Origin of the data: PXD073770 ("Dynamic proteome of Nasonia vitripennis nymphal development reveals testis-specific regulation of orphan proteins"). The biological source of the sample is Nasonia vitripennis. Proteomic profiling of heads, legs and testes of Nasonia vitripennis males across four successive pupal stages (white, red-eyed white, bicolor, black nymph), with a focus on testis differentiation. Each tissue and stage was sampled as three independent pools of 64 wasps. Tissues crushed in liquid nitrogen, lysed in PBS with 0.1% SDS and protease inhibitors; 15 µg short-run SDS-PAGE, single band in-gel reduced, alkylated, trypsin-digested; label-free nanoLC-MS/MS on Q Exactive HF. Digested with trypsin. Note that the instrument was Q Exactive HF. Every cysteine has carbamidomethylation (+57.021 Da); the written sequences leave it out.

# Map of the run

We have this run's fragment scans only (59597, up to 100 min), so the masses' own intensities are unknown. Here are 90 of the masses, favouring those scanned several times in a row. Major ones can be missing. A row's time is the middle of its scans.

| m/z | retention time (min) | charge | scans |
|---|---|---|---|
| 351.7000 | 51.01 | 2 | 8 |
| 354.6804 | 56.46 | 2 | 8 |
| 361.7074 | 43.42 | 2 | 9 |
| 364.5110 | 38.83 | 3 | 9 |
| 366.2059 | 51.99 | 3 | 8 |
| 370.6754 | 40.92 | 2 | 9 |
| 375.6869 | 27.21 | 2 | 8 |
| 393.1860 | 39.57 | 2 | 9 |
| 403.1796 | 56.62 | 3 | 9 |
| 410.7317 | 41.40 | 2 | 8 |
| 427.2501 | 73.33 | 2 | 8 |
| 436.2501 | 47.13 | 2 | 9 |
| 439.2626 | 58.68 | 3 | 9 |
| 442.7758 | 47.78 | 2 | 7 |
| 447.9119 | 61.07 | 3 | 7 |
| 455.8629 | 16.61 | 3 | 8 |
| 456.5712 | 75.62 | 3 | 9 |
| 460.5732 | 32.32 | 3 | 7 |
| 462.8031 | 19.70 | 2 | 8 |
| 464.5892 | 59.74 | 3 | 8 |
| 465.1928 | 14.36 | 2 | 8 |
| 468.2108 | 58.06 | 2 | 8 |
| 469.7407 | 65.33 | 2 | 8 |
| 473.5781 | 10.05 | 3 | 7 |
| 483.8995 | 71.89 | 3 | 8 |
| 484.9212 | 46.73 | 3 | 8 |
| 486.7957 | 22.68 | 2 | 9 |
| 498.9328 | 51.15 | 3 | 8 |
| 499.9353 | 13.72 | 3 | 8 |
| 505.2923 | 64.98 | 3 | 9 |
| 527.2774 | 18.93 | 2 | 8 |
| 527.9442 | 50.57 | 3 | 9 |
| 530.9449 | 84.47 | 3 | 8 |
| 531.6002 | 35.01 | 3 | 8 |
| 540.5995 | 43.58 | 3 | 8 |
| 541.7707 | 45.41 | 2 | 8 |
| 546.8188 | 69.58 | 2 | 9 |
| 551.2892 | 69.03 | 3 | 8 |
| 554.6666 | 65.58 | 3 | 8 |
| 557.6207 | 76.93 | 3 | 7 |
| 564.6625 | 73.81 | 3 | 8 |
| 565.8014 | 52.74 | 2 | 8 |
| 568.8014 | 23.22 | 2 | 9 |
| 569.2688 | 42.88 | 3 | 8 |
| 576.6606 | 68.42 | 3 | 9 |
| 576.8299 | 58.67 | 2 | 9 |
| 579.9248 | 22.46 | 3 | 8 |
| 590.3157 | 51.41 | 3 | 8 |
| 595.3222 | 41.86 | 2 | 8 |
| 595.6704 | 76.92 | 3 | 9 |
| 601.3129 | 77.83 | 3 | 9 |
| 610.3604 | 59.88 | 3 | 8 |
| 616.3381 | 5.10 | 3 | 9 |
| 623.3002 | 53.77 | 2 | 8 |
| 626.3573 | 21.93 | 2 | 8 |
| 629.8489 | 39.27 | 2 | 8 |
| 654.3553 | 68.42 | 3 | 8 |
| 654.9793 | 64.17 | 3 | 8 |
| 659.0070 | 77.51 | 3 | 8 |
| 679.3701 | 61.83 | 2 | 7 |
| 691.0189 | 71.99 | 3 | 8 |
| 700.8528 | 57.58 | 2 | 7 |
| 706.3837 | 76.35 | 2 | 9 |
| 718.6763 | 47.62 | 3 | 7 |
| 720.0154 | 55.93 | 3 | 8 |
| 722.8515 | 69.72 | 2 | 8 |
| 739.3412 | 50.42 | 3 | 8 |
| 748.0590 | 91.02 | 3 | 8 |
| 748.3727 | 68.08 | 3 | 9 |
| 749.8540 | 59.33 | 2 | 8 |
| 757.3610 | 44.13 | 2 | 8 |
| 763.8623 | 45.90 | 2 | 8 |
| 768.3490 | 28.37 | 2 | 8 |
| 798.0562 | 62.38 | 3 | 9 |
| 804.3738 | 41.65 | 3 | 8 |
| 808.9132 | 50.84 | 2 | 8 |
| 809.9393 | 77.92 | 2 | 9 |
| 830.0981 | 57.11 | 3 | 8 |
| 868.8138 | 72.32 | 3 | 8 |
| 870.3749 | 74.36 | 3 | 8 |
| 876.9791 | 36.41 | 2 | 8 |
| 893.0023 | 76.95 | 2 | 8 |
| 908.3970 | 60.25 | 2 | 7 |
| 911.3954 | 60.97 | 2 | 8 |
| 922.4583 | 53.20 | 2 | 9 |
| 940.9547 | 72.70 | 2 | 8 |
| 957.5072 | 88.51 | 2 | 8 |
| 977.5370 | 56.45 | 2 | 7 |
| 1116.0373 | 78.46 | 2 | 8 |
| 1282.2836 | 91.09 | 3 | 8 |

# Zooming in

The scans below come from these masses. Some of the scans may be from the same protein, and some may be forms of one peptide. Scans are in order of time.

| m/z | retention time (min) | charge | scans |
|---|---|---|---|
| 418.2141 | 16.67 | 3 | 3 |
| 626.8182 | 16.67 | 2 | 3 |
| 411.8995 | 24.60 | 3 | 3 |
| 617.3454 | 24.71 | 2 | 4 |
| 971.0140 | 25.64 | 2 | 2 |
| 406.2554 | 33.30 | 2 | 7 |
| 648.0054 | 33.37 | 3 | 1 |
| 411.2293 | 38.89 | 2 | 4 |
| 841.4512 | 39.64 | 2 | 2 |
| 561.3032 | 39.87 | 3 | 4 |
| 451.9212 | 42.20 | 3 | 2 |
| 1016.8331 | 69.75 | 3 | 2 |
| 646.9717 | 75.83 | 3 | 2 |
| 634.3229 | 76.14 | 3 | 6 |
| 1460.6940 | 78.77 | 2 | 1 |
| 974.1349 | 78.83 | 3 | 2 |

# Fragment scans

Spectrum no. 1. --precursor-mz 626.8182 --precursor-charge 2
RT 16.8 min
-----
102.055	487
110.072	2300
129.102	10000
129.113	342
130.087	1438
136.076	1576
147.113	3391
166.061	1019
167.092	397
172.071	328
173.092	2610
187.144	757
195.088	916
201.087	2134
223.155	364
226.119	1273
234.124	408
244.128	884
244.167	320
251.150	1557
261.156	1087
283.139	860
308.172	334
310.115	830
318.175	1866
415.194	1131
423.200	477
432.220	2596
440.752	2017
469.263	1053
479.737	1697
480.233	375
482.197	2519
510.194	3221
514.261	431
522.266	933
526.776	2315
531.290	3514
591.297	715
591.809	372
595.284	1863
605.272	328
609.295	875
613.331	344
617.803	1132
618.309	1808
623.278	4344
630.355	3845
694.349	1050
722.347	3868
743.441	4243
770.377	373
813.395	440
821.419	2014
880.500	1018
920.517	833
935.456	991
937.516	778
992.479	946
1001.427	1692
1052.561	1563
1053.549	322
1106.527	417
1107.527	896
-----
Assignment: AEDGHLVVNGNK 0.99
What each peak is:
| m/z | ion |
|---|---|
| 129.102 | y1-H2O |
| 623.278 | b6 |
| 743.441 | y7 |
| 722.347 | b7 |
| 630.355 | y6 |
| 531.290 | y5 |
| 147.113 | y1 |
| 510.194 | b5 |
| 173.092 | a2 |
| 432.220 | y4 |
| 482.197 | a5 |
| 526.776 | y10 2+ |
| 110.072 | imm H |
| 201.087 | b2 |
| 440.752 | y8 2+ |
| 821.419 | b8 |
| 318.175 | y3 |
| 595.284 | a6 |
| 618.309 | parent-NH3 2+ |
| 251.150 | int. HL |
| 130.087 | y1-NH3 |
| 415.194 | y4-NH3 |
| 261.156 | y2 |
| 469.263 | y9 2+ |
| 694.349 | a7 |
| 880.500 | y8 |
| 935.456 | b9 |
| 992.479 | b10 |
| 195.088 | int. GH |
| 244.128 | y2-NH3 |
| 310.115 | int. DGH |
| 937.516 | y9 |
| 591.297 | y11 2+ |
| 102.055 | imm E |
| 423.200 | int. DGHL |
| 514.261 | y5-NH3 |
| 1106.527 | b11 |
| 167.092 | int. GH-CO |
| 223.155 | int. HL-CO |
| 613.331 | y6-NH3 |
| 308.172 | int. GHL |
| 605.272 | b6-H2O |
| 172.071 | int. NG |

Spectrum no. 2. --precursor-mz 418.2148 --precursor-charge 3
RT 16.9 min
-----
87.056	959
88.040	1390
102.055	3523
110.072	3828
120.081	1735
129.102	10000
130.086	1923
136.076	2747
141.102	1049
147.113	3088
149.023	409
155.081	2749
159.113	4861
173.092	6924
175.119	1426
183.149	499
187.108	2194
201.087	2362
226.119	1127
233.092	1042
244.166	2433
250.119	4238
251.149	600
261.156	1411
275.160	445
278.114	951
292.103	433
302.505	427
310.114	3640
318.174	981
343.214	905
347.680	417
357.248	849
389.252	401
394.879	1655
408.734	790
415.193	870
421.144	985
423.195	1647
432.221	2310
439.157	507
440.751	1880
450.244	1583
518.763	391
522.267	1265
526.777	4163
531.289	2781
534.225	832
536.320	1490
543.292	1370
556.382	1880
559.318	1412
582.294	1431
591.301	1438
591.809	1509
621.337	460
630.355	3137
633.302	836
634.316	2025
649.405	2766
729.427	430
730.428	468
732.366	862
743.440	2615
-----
Same neutral mass as scan 1, at another charge and at about the same time. The peaks in common include that scan's y3, y4, y5, y6, y7, y8 2+, y10 2+ and y11 2+.
Assignment: AEDGHLVVNGNK 0.99
What each peak is:
| m/z | ion |
|---|---|
| 129.102 | y1-H2O |
| 173.092 | a2 |
| 526.777 | y10 2+ |
| 110.072 | imm H |
| 310.114 | int. DGH |
| 102.055 | imm E |
| 630.355 | y6 |
| 147.113 | y1 |
| 531.289 | y5 |
| 743.440 | y7 |
| 201.087 | b2 |
| 432.221 | y4 |
| 130.086 | y1-NH3 |
| 440.751 | y8 2+ |
| 423.195 | int. DGHL |
| 591.301 | y11 2+ |
| 582.294 | y11-H2O 2+ |
| 261.156 | y2 |
| 88.040 | imm D |
| 318.174 | y3 |
| 87.056 | imm N |
| 415.193 | y4-NH3 |
| 439.157 | int. EDGH |

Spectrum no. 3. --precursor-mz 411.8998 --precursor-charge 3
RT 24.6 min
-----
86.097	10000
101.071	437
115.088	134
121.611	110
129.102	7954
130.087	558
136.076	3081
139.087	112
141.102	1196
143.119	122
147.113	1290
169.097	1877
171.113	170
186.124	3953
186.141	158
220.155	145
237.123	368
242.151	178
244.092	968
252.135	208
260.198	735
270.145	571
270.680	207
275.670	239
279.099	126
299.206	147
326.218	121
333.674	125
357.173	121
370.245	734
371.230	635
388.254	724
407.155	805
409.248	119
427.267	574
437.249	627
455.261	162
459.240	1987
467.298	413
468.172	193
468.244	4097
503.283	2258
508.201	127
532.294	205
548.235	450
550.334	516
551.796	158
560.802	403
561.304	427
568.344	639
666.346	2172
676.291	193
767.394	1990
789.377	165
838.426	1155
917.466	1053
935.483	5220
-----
Assignment: LGKPATYDQIK 0.99
What each peak is:
| m/z | ion |
|---|---|
| 86.097 | imm L/I |
| 129.102 | y1-H2O |
| 935.483 | y8 |
| 468.244 | y8 2+ |
| 186.124 | int. GK |
| 136.076 | imm Y |
| 503.283 | y4 |
| 666.346 | y5 |
| 767.394 | y6 |
| 459.240 | y8-H2O 2+ |
| 169.097 | int. PA |
| 147.113 | y1 |
| 141.102 | b3-H2O 2+ |
| 838.426 | y7 |
| 917.466 | y8-H2O |
| 244.092 | int. DQ |
| 407.155 | int. YDQ |
| 260.198 | y2 |
| 370.245 | y3-H2O |
| 388.254 | y3 |
| 568.344 | b6 |
| 371.230 | y3-NH3 |
| 270.145 | int. PAT |
| 130.087 | y1-NH3 |
| 550.334 | b6-H2O |
| 548.235 | int. PATYD |
| 101.071 | imm Q |
| 561.304 | y10 2+ iso1 |
| 467.298 | b5 |
| 560.802 | y10 2+ |
| 275.670 | b6-H2O 2+ |
| 252.135 | int. PAT-H2O |
| 532.294 | y9 2+ |
| 676.291 | int. PATYDQ |
| 242.151 | int. QI |
| 171.113 | b2 |
| 551.796 | y10-H2O 2+ |
| 299.206 | b3 |
| 508.201 | int. TYDQ |
| 279.099 | int. YD |
| 333.674 | y5 2+ |
| 143.119 | a2 |

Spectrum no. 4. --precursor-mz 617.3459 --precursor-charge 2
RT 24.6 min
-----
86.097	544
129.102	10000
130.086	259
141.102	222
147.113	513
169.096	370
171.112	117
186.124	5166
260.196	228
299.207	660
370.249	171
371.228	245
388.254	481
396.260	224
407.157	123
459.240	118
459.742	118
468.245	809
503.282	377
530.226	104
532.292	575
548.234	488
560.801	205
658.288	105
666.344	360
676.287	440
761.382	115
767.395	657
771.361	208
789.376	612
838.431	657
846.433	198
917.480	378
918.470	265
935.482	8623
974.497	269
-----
The same neutral mass as scan 3, in a different charge state and at about the same time. Recurring here: that scan's y4, y5, y6, y7, y8, y8 2+, y9 2+ and y10 2+.
Assignment: LGKPATYDQIK 0.99
What each peak is:
| m/z | ion |
|---|---|
| 129.102 | y1-H2O |
| 935.482 | y8 |
| 186.124 | int. GK |
| 468.245 | y8 2+ |
| 299.207 | b3 |
| 838.431 | y7 |
| 767.395 | y6 |
| 532.292 | y9 2+ |
| 86.097 | imm L/I |
| 147.113 | y1 |
| 548.234 | int. PATYD |
| 388.254 | y3 |
| 917.480 | y8-H2O |
| 503.282 | y4 |
| 169.096 | int. PA |
| 666.344 | y5 |
| 974.497 | b9 |
| 130.086 | y1-NH3 |
| 371.228 | y3-NH3 |
| 260.196 | y2 |
| 396.260 | b4 |
| 141.102 | int. PA-CO |
| 560.801 | y10 2+ |
| 846.433 | b8 |
| 407.157 | int. YDQ |
| 459.240 | y8-H2O 2+ |
| 459.742 | y8-H2O 2+ iso1 |
| 171.112 | b2 |

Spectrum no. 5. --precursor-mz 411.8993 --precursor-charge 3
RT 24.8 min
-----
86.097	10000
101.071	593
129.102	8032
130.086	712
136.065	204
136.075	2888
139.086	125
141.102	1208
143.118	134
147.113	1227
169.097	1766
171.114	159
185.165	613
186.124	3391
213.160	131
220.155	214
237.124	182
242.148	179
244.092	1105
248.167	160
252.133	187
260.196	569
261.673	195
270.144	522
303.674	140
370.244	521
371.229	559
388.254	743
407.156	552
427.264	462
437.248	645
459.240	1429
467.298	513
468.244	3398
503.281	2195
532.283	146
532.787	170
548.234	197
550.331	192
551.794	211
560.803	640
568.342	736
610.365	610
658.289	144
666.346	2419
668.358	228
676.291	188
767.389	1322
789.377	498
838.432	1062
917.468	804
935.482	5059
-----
Same neutral mass as scan 4, at another charge and at about the same time. Shared peaks include scan 4's y3, y4, y5, y6, y7, y8, y8 2+ and y10 2+.
Assignment: LGKPATYDQIK 0.99
What each peak is:
| m/z | ion |
|---|---|
| 86.097 | imm L/I |
| 129.102 | y1-H2O |
| 935.482 | y8 |
| 468.244 | y8 2+ |
| 186.124 | int. GK |
| 136.075 | imm Y |
| 666.346 | y5 |
| 503.281 | y4 |
| 169.097 | int. PA |
| 459.240 | y8-H2O 2+ |
| 767.389 | y6 |
| 147.113 | y1 |
| 141.102 | b3-H2O 2+ |
| 244.092 | int. DQ |
| 838.432 | y7 |
| 917.468 | y8-H2O |
| 388.254 | y3 |
| 568.342 | b6 |
| 130.086 | y1-NH3 |
| 560.803 | y10 2+ |
| 101.071 | imm Q |
| 260.196 | y2 |
| 371.229 | y3-NH3 |
| 407.156 | int. YDQ |
| 270.144 | int. PAT |
| 370.244 | y3-H2O |
| 467.298 | b5 |
| 551.794 | y10-H2O 2+ |
| 548.234 | int. PATYD |
| 550.331 | b6-H2O |
| 676.291 | int. PATYDQ |
| 252.133 | int. PAT-H2O |
| 242.148 | int. QI |
| 171.114 | b2 |
| 143.118 | a2 |

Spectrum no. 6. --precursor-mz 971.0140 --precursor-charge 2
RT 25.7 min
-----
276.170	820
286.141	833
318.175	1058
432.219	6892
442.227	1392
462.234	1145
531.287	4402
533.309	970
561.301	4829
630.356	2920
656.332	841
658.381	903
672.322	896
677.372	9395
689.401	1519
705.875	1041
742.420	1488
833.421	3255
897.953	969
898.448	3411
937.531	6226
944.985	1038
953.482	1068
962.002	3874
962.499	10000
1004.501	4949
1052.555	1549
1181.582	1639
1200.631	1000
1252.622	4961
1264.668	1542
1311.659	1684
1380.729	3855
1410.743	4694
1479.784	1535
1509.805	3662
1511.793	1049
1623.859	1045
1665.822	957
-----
Relative to scan 2, this peptide measures about 688.39 Da heavier. The peaks in common include scan 2's y3, y4, y5 and y6.
Assignment: FKGEVKAEDGHLVVNGNK 0.99
What each peak is:
| m/z | ion |
|---|---|
| 962.499 | parent-NH3 2+ |
| 432.219 | y4 |
| 937.531 | y9 |
| 1252.622 | y12 |
| 1004.501 | b9 |
| 561.301 | b5 |
| 1410.743 | b13 |
| 531.287 | y5 |
| 962.002 | parent-H2O 2+ |
| 1380.729 | y13 |
| 1509.805 | b14 |
| 833.421 | y16 2+ |
| 630.356 | y6 |
| 1311.659 | b12 |
| 1181.582 | y11 |
| 1052.555 | y10 |
| 1479.784 | y14 |
| 689.401 | b6 |
| 742.420 | b7-H2O |
| 462.234 | b4 |
| 318.175 | y3 |
| 1623.859 | b15 |
| 705.875 | b13 2+ |
| 533.309 | a5 |
| 897.953 | b17 2+ |
| 656.332 | b12 2+ |
| 286.141 | int. GEV |
| 276.170 | b2 |

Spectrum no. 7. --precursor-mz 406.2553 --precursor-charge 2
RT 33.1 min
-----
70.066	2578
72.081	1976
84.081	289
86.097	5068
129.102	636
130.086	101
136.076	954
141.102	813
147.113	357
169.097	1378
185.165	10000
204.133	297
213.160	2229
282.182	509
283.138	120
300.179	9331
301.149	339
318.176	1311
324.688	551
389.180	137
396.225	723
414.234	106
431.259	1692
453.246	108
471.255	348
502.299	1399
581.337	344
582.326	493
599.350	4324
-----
Assignment: VIPALNGK 0.99
What each peak is:
| m/z | ion |
|---|---|
| 185.165 | a2 |
| 300.179 | y6 2+ |
| 86.097 | imm L/I |
| 599.350 | y6 |
| 70.066 | imm P |
| 213.160 | b2 |
| 72.081 | imm V |
| 431.259 | y4 |
| 502.299 | y5 |
| 169.097 | int. PA |
| 318.176 | y3 |
| 141.102 | int. PA-CO |
| 396.225 | int. PALN |
| 129.102 | y1-H2O |
| 282.182 | int. IPA |
| 582.326 | y6-NH3 |
| 147.113 | y1 |
| 301.149 | y3-NH3 |
| 204.133 | y2 |
| 84.081 | imm K-NH3 |
| 453.246 | int. PALNG |
| 414.234 | y4-NH3 |
| 130.086 | y1-NH3 |

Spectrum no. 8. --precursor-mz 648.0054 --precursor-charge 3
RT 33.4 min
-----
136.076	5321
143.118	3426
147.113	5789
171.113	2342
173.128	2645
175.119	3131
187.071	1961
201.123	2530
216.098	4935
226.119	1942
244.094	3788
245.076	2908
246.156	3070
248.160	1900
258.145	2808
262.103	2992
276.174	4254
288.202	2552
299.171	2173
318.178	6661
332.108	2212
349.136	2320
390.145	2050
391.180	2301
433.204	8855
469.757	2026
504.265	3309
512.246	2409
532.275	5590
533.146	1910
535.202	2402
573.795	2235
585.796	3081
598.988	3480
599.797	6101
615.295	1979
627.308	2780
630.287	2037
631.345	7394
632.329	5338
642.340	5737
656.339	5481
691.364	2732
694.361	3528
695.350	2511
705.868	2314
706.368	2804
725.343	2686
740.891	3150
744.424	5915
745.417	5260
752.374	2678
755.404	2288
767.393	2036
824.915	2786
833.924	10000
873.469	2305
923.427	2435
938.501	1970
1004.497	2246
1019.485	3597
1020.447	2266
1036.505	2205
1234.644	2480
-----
Compared with scan 6, the neutral mass is about 0.98 Da heavier. Shared peaks include scan 6's b2, b9, b12 2+, b13 2+ and y3. Shifted by that mass, divided by the ion's charge: scan 6's y4 to 433.204, y5 to 532.275, y6 to 631.345, y9 to 938.501, y16 2+ to 833.924.
Assignment: FKGEVKAEDGHLVVN(deam)GNK 0.98
What each peak is:
| m/z | ion |
|---|---|
| 833.924 | y16 2+ |
| 433.204 | y4 |
| 631.345 | y6 |
| 318.178 | y3 |
| 599.797 | b11 2+ |
| 744.424 | y7 |
| 147.113 | y1 |
| 642.340 | parent-NH3 3+ |
| 532.275 | y5 |
| 656.339 | b12 2+ |
| 276.174 | b2 |
| 740.891 | y14 2+ |
| 245.076 | int. ED |
| 706.368 | b13 2+ iso1 |
| 824.915 | y16-H2O 2+ |
| 627.308 | y12 2+ |
| 691.364 | y13 2+ |
| 705.868 | b13 2+ |
| 755.404 | b14 2+ |
| 1004.497 | b9 |
| 1036.505 | y10-NH3 |
| 469.757 | y9 2+ |
| 938.501 | y9 |
| 187.071 | int. GE |

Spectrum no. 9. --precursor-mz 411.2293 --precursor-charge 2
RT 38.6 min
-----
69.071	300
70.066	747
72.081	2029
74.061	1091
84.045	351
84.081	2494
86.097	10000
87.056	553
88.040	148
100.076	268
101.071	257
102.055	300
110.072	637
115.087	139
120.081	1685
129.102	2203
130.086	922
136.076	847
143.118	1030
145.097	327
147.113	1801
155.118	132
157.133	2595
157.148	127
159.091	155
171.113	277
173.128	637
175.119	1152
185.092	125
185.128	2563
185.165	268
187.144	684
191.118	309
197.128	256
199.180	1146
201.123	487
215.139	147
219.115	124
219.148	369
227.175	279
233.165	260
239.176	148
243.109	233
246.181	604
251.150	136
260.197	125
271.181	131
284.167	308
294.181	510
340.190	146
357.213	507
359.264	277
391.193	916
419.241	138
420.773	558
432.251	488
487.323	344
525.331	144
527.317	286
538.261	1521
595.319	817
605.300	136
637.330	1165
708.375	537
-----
Assignment: IAVFSER 0.99
What each peak is:
| m/z | ion |
|---|---|
| 86.097 | imm L/I |
| 157.133 | a2 |
| 185.128 | b2 |
| 72.081 | imm V |
| 120.081 | imm F |
| 538.261 | y4 |
| 637.330 | y5 |
| 175.119 | y1 |
| 143.118 | int. AV-CO |
| 391.193 | y3 |
| 84.045 | imm E-H2O |
| 102.055 | imm E |
| 171.113 | int. AV |
Likely co-fragmented peptide: KLDLGTNGAIVK [z=3] - y1 147.113, y2 246.181, b3 357.213, y3 359.264, y5 487.323, b5 527.317

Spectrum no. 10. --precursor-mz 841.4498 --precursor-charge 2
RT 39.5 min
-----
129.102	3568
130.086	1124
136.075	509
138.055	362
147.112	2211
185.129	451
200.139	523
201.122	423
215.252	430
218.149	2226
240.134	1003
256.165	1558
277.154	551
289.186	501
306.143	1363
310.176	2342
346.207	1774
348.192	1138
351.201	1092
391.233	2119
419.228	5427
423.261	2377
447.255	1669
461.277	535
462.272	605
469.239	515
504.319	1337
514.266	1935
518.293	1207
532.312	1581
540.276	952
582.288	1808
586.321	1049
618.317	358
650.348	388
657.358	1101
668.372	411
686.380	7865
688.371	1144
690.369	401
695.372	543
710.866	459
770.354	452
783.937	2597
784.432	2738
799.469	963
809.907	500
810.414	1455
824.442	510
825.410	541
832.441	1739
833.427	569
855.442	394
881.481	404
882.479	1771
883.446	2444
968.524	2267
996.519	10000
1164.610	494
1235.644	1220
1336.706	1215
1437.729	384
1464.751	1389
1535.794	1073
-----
Assignment: DGRGAAQNIIPAATGAAK 0.99
What each peak is:
| m/z | ion |
|---|---|
| 996.519 | b10 |
| 686.380 | y8 |
| 129.102 | y1-H2O |
| 784.432 | y17 2+ iso1 |
| 783.937 | y17 2+ |
| 883.446 | b9 |
| 968.524 | a10 |
| 218.149 | y2 |
| 147.112 | y1 |
| 391.233 | y9-H2O 2+ |
| 346.207 | y4 |
| 832.441 | parent-H2O 2+ |
| 447.255 | y5 |
| 1464.751 | b16 |
| 1235.644 | b13 |
| 1336.706 | b14 |
| 518.293 | y6 |
| 130.086 | y1-NH3 |
| 1535.794 | b17 |
| 240.134 | int. PAA |
| 799.469 | y9 |
| 200.139 | y2-H2O |
| 469.239 | int. PAATGA |
| 289.186 | y3 |
| 1164.610 | b12 |
| 770.354 | b8 |
| 201.122 | y2-NH3 |
| 668.372 | y8-H2O |
| 855.442 | a9 |

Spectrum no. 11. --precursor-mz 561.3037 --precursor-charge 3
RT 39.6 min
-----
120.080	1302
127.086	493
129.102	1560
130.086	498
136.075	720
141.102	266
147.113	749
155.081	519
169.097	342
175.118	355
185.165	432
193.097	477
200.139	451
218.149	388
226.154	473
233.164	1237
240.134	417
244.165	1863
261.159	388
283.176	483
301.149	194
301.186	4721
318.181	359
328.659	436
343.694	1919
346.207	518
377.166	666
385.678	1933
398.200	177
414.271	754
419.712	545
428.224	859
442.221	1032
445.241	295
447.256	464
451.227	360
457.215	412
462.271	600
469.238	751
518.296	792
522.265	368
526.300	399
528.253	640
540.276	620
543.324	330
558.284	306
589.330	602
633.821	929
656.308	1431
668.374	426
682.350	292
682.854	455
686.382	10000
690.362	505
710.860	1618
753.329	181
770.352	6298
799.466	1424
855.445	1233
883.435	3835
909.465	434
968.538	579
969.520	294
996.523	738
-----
The same neutral mass as scan 10, in a different charge state and at about the same time. Shared peaks include that scan's b10, y1, y2, y4, y5, y6, y8 and y9.
Assignment: DGRGAAQNIIPAATGAAK 0.99
What each peak is:
| m/z | ion |
|---|---|
| 686.382 | y8 |
| 770.352 | b8 |
| 883.435 | b9 |
| 385.678 | b8 2+ |
| 343.694 | y8 2+ |
| 129.102 | y1-H2O |
| 656.308 | b7 |
| 799.466 | y9 |
| 855.445 | a9 |
| 442.221 | b9 2+ |
| 518.296 | y6 |
| 469.238 | int. PAATGA |
| 147.113 | y1 |
| 996.523 | b10 |
| 377.166 | b8-NH3 2+ |
| 528.253 | b6 |
| 589.330 | y7 |
| 346.207 | y4 |
| 130.086 | y1-NH3 |
| 447.256 | y5 |
| 200.139 | y2-H2O |
| 328.659 | b7 2+ |
| 668.374 | y8-H2O |
| 240.134 | int. PAA |
| 457.215 | b5 |
| 218.149 | y2 |
| 169.097 | int. PA |
| 141.102 | int. PA-CO |
| 301.149 | int. AATG |
| 753.329 | b8-NH3 |
| 398.200 | int. PAATG |

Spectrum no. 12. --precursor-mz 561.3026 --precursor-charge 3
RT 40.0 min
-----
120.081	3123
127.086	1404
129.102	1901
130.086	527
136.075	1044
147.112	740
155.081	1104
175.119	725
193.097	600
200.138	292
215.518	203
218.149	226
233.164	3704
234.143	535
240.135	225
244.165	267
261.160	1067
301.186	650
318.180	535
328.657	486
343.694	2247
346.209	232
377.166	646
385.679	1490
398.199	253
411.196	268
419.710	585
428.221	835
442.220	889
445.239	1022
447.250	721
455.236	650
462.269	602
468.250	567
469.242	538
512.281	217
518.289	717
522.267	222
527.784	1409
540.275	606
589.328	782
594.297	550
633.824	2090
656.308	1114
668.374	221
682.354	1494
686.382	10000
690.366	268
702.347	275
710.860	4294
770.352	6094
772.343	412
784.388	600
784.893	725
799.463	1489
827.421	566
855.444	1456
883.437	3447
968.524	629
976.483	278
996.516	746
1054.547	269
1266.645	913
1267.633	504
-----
The same neutral mass as scan 10, in a different charge state and at about the same time. Shared peaks include that scan's b10, y1, y2, y4, y5, y6, y8 and y9.
Assignment: DGRGAAQNIIPAATGAAK 0.99
What each peak is:
| m/z | ion |
|---|---|
| 686.382 | y8 |
| 770.352 | b8 |
| 883.437 | b9 |
| 343.694 | y8 2+ |
| 129.102 | y1-H2O |
| 385.679 | b8 2+ |
| 799.463 | y9 |
| 855.444 | a9 |
| 656.308 | b7 |
| 442.220 | b9 2+ |
| 589.328 | y7 |
| 996.516 | b10 |
| 147.112 | y1 |
| 447.250 | y5 |
| 518.289 | y6 |
| 377.166 | b8-NH3 2+ |
| 968.524 | a10 |
| 469.242 | int. PAATGA |
| 130.086 | y1-NH3 |
| 328.657 | b7 2+ |
| 200.138 | y2-H2O |
| 398.199 | int. PAATG |
| 346.209 | y4 |
| 218.149 | y2 |
| 240.135 | int. PAA |
| 668.374 | y8-H2O |

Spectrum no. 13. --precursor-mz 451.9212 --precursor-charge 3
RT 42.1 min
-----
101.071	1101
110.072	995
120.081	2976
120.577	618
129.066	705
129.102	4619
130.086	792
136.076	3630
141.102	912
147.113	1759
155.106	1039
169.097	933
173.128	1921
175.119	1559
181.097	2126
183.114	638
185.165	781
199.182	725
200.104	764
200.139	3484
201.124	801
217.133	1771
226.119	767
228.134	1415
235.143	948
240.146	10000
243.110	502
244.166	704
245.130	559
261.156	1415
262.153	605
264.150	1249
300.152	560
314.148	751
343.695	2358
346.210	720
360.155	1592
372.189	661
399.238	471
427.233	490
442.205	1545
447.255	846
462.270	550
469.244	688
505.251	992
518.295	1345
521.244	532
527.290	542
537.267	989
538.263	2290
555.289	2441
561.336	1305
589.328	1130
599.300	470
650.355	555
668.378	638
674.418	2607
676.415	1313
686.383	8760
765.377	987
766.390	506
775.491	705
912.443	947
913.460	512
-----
Relative to scan 10, the neutral mass is about 328.14 Da lighter. Shared peaks include that scan's y1, y4, y5, y6 and y8. Moved by the same mass: that scan's b8 to 442.205 (b5 here), b10 to 668.378 (b7 here).
Assignment: GAAQNIIPAATGAAK 0.99
What each peak is:
| m/z | ion |
|---|---|
| 686.383 | y8 |
| 129.102 | y1-H2O |
| 200.139 | y2-H2O |
| 555.289 | b6 |
| 343.695 | y8 2+ |
| 538.263 | b6-NH3 |
| 147.113 | y1 |
| 442.205 | b5 |
| 518.295 | y6 |
| 589.328 | y7 |
| 101.071 | a2 |
| 447.255 | y5 |
| 201.124 | y2-NH3 |
| 130.086 | y1-NH3 |
| 200.104 | b3 |
| 314.148 | int. AQN |
| 346.210 | y4 |
| 129.066 | b2 |
| 469.244 | int. PAATGA |
| 668.378 | b7 |
| 650.355 | b7-H2O |
| 527.290 | a6 |
| 427.233 | int. AQNI |

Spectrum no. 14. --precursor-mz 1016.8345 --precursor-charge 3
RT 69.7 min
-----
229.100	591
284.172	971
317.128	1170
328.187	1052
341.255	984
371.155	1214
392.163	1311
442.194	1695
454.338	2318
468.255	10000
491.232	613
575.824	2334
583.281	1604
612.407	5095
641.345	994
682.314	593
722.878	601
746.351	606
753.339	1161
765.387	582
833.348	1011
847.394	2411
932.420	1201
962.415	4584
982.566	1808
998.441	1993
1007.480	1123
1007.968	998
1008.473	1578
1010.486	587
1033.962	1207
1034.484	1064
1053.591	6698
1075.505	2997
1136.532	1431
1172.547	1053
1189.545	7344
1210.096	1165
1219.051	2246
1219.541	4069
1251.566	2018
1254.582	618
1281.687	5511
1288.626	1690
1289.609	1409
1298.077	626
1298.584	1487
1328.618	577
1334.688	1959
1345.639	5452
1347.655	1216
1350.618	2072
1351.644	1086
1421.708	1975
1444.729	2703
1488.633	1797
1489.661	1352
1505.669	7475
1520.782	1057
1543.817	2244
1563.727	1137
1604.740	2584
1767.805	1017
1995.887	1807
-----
Assignment: KVIISAPSADAPMYVCGVNLDTYDPSHK 0.99
What each peak is:
| m/z | ion |
|---|---|
| 468.255 | y4 |
| 1505.669 | y13 |
| 1189.545 | y10 |
| 1053.591 | b11 |
| 1281.687 | b13 |
| 1345.639 | y12 |
| 612.407 | b6 |
| 962.415 | y8 |
| 1075.505 | y9 |
| 1604.740 | y14 |
| 847.394 | y7 |
| 575.824 | b12 2+ |
| 454.338 | b4 |
| 1219.051 | y22 2+ |
| 1543.817 | b15 |
| 998.441 | y17 2+ |
| 982.566 | b10 |
| 1995.887 | y17 |
| 1488.633 | y13-NH3 |
| 442.194 | int. PSADA |
| 1288.626 | y11 |
| 583.281 | y5 |
| 1298.584 | y24 2+ iso1 |
| 392.163 | int. PMY |
| 371.155 | int. PSAD |
| 1033.962 | y18 2+ |
| 317.128 | int. VCG |
| 753.339 | y13 2+ |
| 1767.805 | y15 |
| 641.345 | b13 2+ |
| 341.255 | b3 |
| 284.172 | y2 |
| 1298.077 | y24 2+ |
| 491.232 | int. PMYV |
| 746.351 | y6 |
| 722.878 | b14 2+ |
| 229.100 | int. PM |
| 1328.618 | y12-NH3 |

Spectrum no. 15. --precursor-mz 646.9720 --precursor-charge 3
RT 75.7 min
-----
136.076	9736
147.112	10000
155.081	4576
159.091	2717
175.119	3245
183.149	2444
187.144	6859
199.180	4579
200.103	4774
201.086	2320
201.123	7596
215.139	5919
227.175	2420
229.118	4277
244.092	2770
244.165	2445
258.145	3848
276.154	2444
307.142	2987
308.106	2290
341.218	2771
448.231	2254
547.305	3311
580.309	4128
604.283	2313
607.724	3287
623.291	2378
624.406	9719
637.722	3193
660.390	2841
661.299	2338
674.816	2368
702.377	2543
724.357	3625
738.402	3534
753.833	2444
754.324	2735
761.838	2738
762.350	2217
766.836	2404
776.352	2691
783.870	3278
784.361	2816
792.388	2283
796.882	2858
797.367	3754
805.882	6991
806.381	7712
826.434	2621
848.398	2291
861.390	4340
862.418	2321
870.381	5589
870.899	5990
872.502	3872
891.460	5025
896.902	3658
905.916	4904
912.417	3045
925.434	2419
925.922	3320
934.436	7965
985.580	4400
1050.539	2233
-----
Assignment: AGAEYVVESTGVFTTIEK with a calcium ion in place of two protons (+37.947 Da); the site is not settled 0.90
What each peak is:
| m/z | ion |
|---|---|
| 147.112 | y1 |
| 136.076 | imm Y |
| 934.436 | y17 2+ |
| 806.381 | y14 2+ iso1 |
| 805.882 | y14 2+ |
| 905.916 | y16 2+ |
| 200.103 | b3 |
| 861.390 | y15-H2O 2+ |
| 258.145 | y2-H2O |
| 797.367 | y14-NH3 2+ |
| 724.357 | y13 2+ |
| 738.402 | y6 |
| 925.922 | y17-NH3 2+ |
| 796.882 | y14-H2O 2+ |
| 276.154 | y2 |
| 925.434 | y17-H2O 2+ |
| 623.291 | y17 3+ |
| 674.816 | y12 2+ |
| 604.283 | y16 3+ |

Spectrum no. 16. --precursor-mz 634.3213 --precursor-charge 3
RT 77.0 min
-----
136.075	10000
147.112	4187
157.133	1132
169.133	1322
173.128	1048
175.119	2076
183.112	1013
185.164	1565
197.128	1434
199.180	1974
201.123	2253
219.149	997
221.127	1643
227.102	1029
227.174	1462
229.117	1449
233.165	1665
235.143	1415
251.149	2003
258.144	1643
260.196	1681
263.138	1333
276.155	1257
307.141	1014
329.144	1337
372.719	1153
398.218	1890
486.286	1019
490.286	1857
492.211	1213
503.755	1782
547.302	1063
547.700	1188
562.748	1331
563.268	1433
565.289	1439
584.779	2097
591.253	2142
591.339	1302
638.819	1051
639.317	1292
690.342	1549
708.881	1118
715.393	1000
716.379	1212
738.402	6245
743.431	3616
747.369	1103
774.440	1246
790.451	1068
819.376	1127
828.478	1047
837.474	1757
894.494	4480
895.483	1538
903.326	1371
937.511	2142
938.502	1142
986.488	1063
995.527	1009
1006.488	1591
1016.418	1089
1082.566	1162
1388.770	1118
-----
Against scan 15, this peptide measures about 37.95 Da lighter. Shared peaks include scan 15's y1, y2 and y6.
Assignment: AGAEYVVESTGVFTTIEK 0.99
What each peak is:
| m/z | ion |
|---|---|
| 136.075 | imm Y |
| 738.402 | y6 |
| 894.494 | y8 |
| 147.112 | y1 |
| 490.286 | y4 |
| 837.474 | y7 |
| 258.144 | y2-H2O |
| 690.342 | b7 |
| 329.144 | b4 |
| 591.339 | y5 |
| 276.155 | y2 |
| 492.211 | b5 |
| 1082.566 | y10 |
| 819.376 | b8 |
| 995.527 | y9 |

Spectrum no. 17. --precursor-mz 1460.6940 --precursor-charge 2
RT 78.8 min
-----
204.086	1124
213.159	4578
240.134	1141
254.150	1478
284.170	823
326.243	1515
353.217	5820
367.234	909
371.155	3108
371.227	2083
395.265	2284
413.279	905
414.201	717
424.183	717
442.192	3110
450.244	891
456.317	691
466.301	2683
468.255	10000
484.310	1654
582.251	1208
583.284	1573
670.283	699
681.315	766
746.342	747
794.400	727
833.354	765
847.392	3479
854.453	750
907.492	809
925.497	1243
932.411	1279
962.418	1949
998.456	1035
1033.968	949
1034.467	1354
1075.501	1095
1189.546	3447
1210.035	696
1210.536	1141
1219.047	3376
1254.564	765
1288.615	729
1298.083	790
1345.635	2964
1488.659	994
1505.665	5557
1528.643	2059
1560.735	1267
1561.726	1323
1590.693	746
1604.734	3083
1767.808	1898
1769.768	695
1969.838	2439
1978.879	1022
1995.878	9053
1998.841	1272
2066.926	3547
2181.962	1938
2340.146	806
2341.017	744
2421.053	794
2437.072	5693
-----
Relative to scan 14, the neutral mass is about 128.11 Da lighter. The peaks in common include scan 14's y13, y14, y15, y17, y17 2+, y18 2+, y22 2+ and y24 2+. Moved by the same mass: scan 14's b6 to 484.310 (b5 here), b10 to 854.453 (b9 here), b11 to 925.497 (b10 here).
Assignment: VIISAPSADAPMYVCGVNLDTYDPSHK 0.99
What each peak is:
| m/z | ion |
|---|---|
| 468.255 | y4 |
| 1995.878 | y17 |
| 2437.072 | y22 |
| 1505.665 | y13 |
| 213.159 | b2 |
| 2066.926 | y18 |
| 847.392 | y7 |
| 1189.546 | y10 |
| 1219.047 | y22 2+ |
| 442.192 | int. PSADA |
| 371.155 | int. PSAD |
| 1604.734 | y14 |
| 1345.635 | y12 |
| 466.301 | b5-H2O |
| 395.265 | b4-H2O |
| 962.418 | y8 |
| 2181.962 | y19 |
| 1767.808 | y15 |
| 484.310 | b5 |
| 583.284 | y5 |
| 326.243 | b3 |
| 1034.467 | y18 2+ iso1 |
| 925.497 | b10 |
| 1210.536 | y22-NH3 2+ |
| 1075.501 | y9 |
| 998.456 | y17 2+ |
| 1978.879 | y17-NH3 |
| 1033.968 | y18 2+ |
| 413.279 | b4 |
| 450.244 | y4-H2O |
| 284.170 | y2 |
| 907.492 | b10-H2O |
| 1298.083 | y24 2+ |
| 1254.564 | y23 2+ |
| 854.453 | b9 |
| 746.342 | y6 |
| 1288.615 | y11 |
| 1210.035 | y22-H2O 2+ |
| 456.317 | a5 |

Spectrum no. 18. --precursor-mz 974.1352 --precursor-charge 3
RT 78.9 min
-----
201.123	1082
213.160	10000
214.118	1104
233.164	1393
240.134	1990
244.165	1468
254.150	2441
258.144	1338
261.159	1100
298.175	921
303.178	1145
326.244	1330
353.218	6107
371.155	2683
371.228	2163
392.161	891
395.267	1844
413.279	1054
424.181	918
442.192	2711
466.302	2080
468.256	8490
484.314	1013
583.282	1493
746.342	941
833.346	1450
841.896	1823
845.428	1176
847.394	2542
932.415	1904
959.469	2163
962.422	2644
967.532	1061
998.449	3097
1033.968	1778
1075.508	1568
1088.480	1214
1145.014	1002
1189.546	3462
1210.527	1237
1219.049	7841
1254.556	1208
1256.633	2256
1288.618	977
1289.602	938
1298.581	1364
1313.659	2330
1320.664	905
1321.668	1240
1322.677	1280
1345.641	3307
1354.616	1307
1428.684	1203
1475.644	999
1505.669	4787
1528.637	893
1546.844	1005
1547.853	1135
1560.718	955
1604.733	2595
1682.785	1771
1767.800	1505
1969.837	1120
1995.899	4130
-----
Same neutral mass as scan 17, at another charge and at about the same time. Recurring here: scan 17's y13, y14, y15, y17, y17 2+, y18 2+, y22 2+ and y23 2+.
Assignment: VIISAPSADAPMYVCGVNLDTYDPSHK 0.99
What each peak is:
| m/z | ion |
|---|---|
| 213.160 | b2 |
| 468.256 | y4 |
| 1219.049 | y22 2+ |
| 1505.669 | y13 |
| 1995.899 | y17 |
| 1189.546 | y10 |
| 1345.641 | y12 |
| 998.449 | y17 2+ |
| 442.192 | int. PSADA |
| 371.155 | int. PSAD |
| 962.422 | y8 |
| 1604.733 | y14 |
| 847.394 | y7 |
| 466.302 | b5-H2O |
| 395.267 | b4-H2O |
| 1033.968 | y18 2+ |
| 1075.508 | y9 |
| 1767.800 | y15 |
| 583.282 | y5 |
| 326.244 | b3 |
| 1354.616 | y25 2+ |
| 1210.527 | y22-NH3 2+ |
| 1254.556 | y23 2+ |
| 214.118 | int. VN |
| 201.123 | int. IS |
| 413.279 | b4 |
| 484.314 | b5 |
| 1288.618 | y11 |
| 746.342 | y6 |
| 392.161 | int. PMY |
Likely co-fragmented peptide: FLEEDGPSLNWDQIQR [z=2] - b2 261.159, y2 303.178, y6 845.428, y7 959.469, y10 1256.633, y11 1313.659, y12 1428.684

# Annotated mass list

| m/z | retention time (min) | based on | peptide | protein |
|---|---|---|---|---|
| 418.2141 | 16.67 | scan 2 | AEDGHLVVNGNK | Glyceraldehyde-3-phosphate dehydrogenase (A0A7M7QU19) |
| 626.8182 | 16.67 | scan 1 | AEDGHLVVNGNK | Glyceraldehyde-3-phosphate dehydrogenase (A0A7M7QU19) |
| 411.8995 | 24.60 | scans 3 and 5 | LGKPATYDQIK | Glyceraldehyde-3-phosphate dehydrogenase (A0A7M7QU19) |
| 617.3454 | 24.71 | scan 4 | LGKPATYDQIK | Glyceraldehyde-3-phosphate dehydrogenase (A0A7M7QU19) |
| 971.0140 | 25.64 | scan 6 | FKGEVKAEDGHLVVNGNK | Glyceraldehyde-3-phosphate dehydrogenase (A0A7M7QU19) |
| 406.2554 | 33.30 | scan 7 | VIPALNGK | Glyceraldehyde-3-phosphate dehydrogenase (A0A7M7QU19) |
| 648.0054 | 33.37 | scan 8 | FKGEVKAEDGHLVVN(deam)GNK | Glyceraldehyde-3-phosphate dehydrogenase (A0A7M7QU19) |
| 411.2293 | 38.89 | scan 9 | IAVFSER | Glyceraldehyde-3-phosphate dehydrogenase (A0A7M7QU19) |
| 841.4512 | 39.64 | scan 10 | DGRGAAQNIIPAATGAAK | Glyceraldehyde-3-phosphate dehydrogenase (A0A7M7QU19) |
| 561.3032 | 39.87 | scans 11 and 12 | DGRGAAQNIIPAATGAAK | Glyceraldehyde-3-phosphate dehydrogenase (A0A7M7QU19) |
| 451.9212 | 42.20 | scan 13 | GAAQNIIPAATGAAK | Glyceraldehyde-3-phosphate dehydrogenase (A0A7M7QU19) |
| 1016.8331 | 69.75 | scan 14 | KVIISAPSADAPMYVCGVNLDTYDPSHK | Glyceraldehyde-3-phosphate dehydrogenase (A0A7M7QU19) |
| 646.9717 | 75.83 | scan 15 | AGAEYVVESTGVFTTIEK, carrying a calcium ion in place of two protons (+37.947 Da) at an undetermined site | Glyceraldehyde-3-phosphate dehydrogenase (A0A7M7QU19) |
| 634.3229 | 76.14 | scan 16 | AGAEYVVESTGVFTTIEK | Glyceraldehyde-3-phosphate dehydrogenase (A0A7M7QU19) |
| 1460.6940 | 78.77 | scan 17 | VIISAPSADAPMYVCGVNLDTYDPSHK | Glyceraldehyde-3-phosphate dehydrogenase (A0A7M7QU19) |
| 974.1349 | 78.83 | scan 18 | VIISAPSADAPMYVCGVNLDTYDPSHK | Glyceraldehyde-3-phosphate dehydrogenase (A0A7M7QU19) |

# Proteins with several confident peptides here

- Scans 1, 2, 3, 4, 5, 6, 7, 8, 9, 10, 11, 12, 13, 14, 15, 16, 17 and 18: 10 peptides of Glyceraldehyde-3-phosphate dehydrogenase (100118170, A0A7M7QU19). These scans cover residues 53-77, 87-104, 115-142, 195-212, 217-224 and 246-256 of its 334 residues.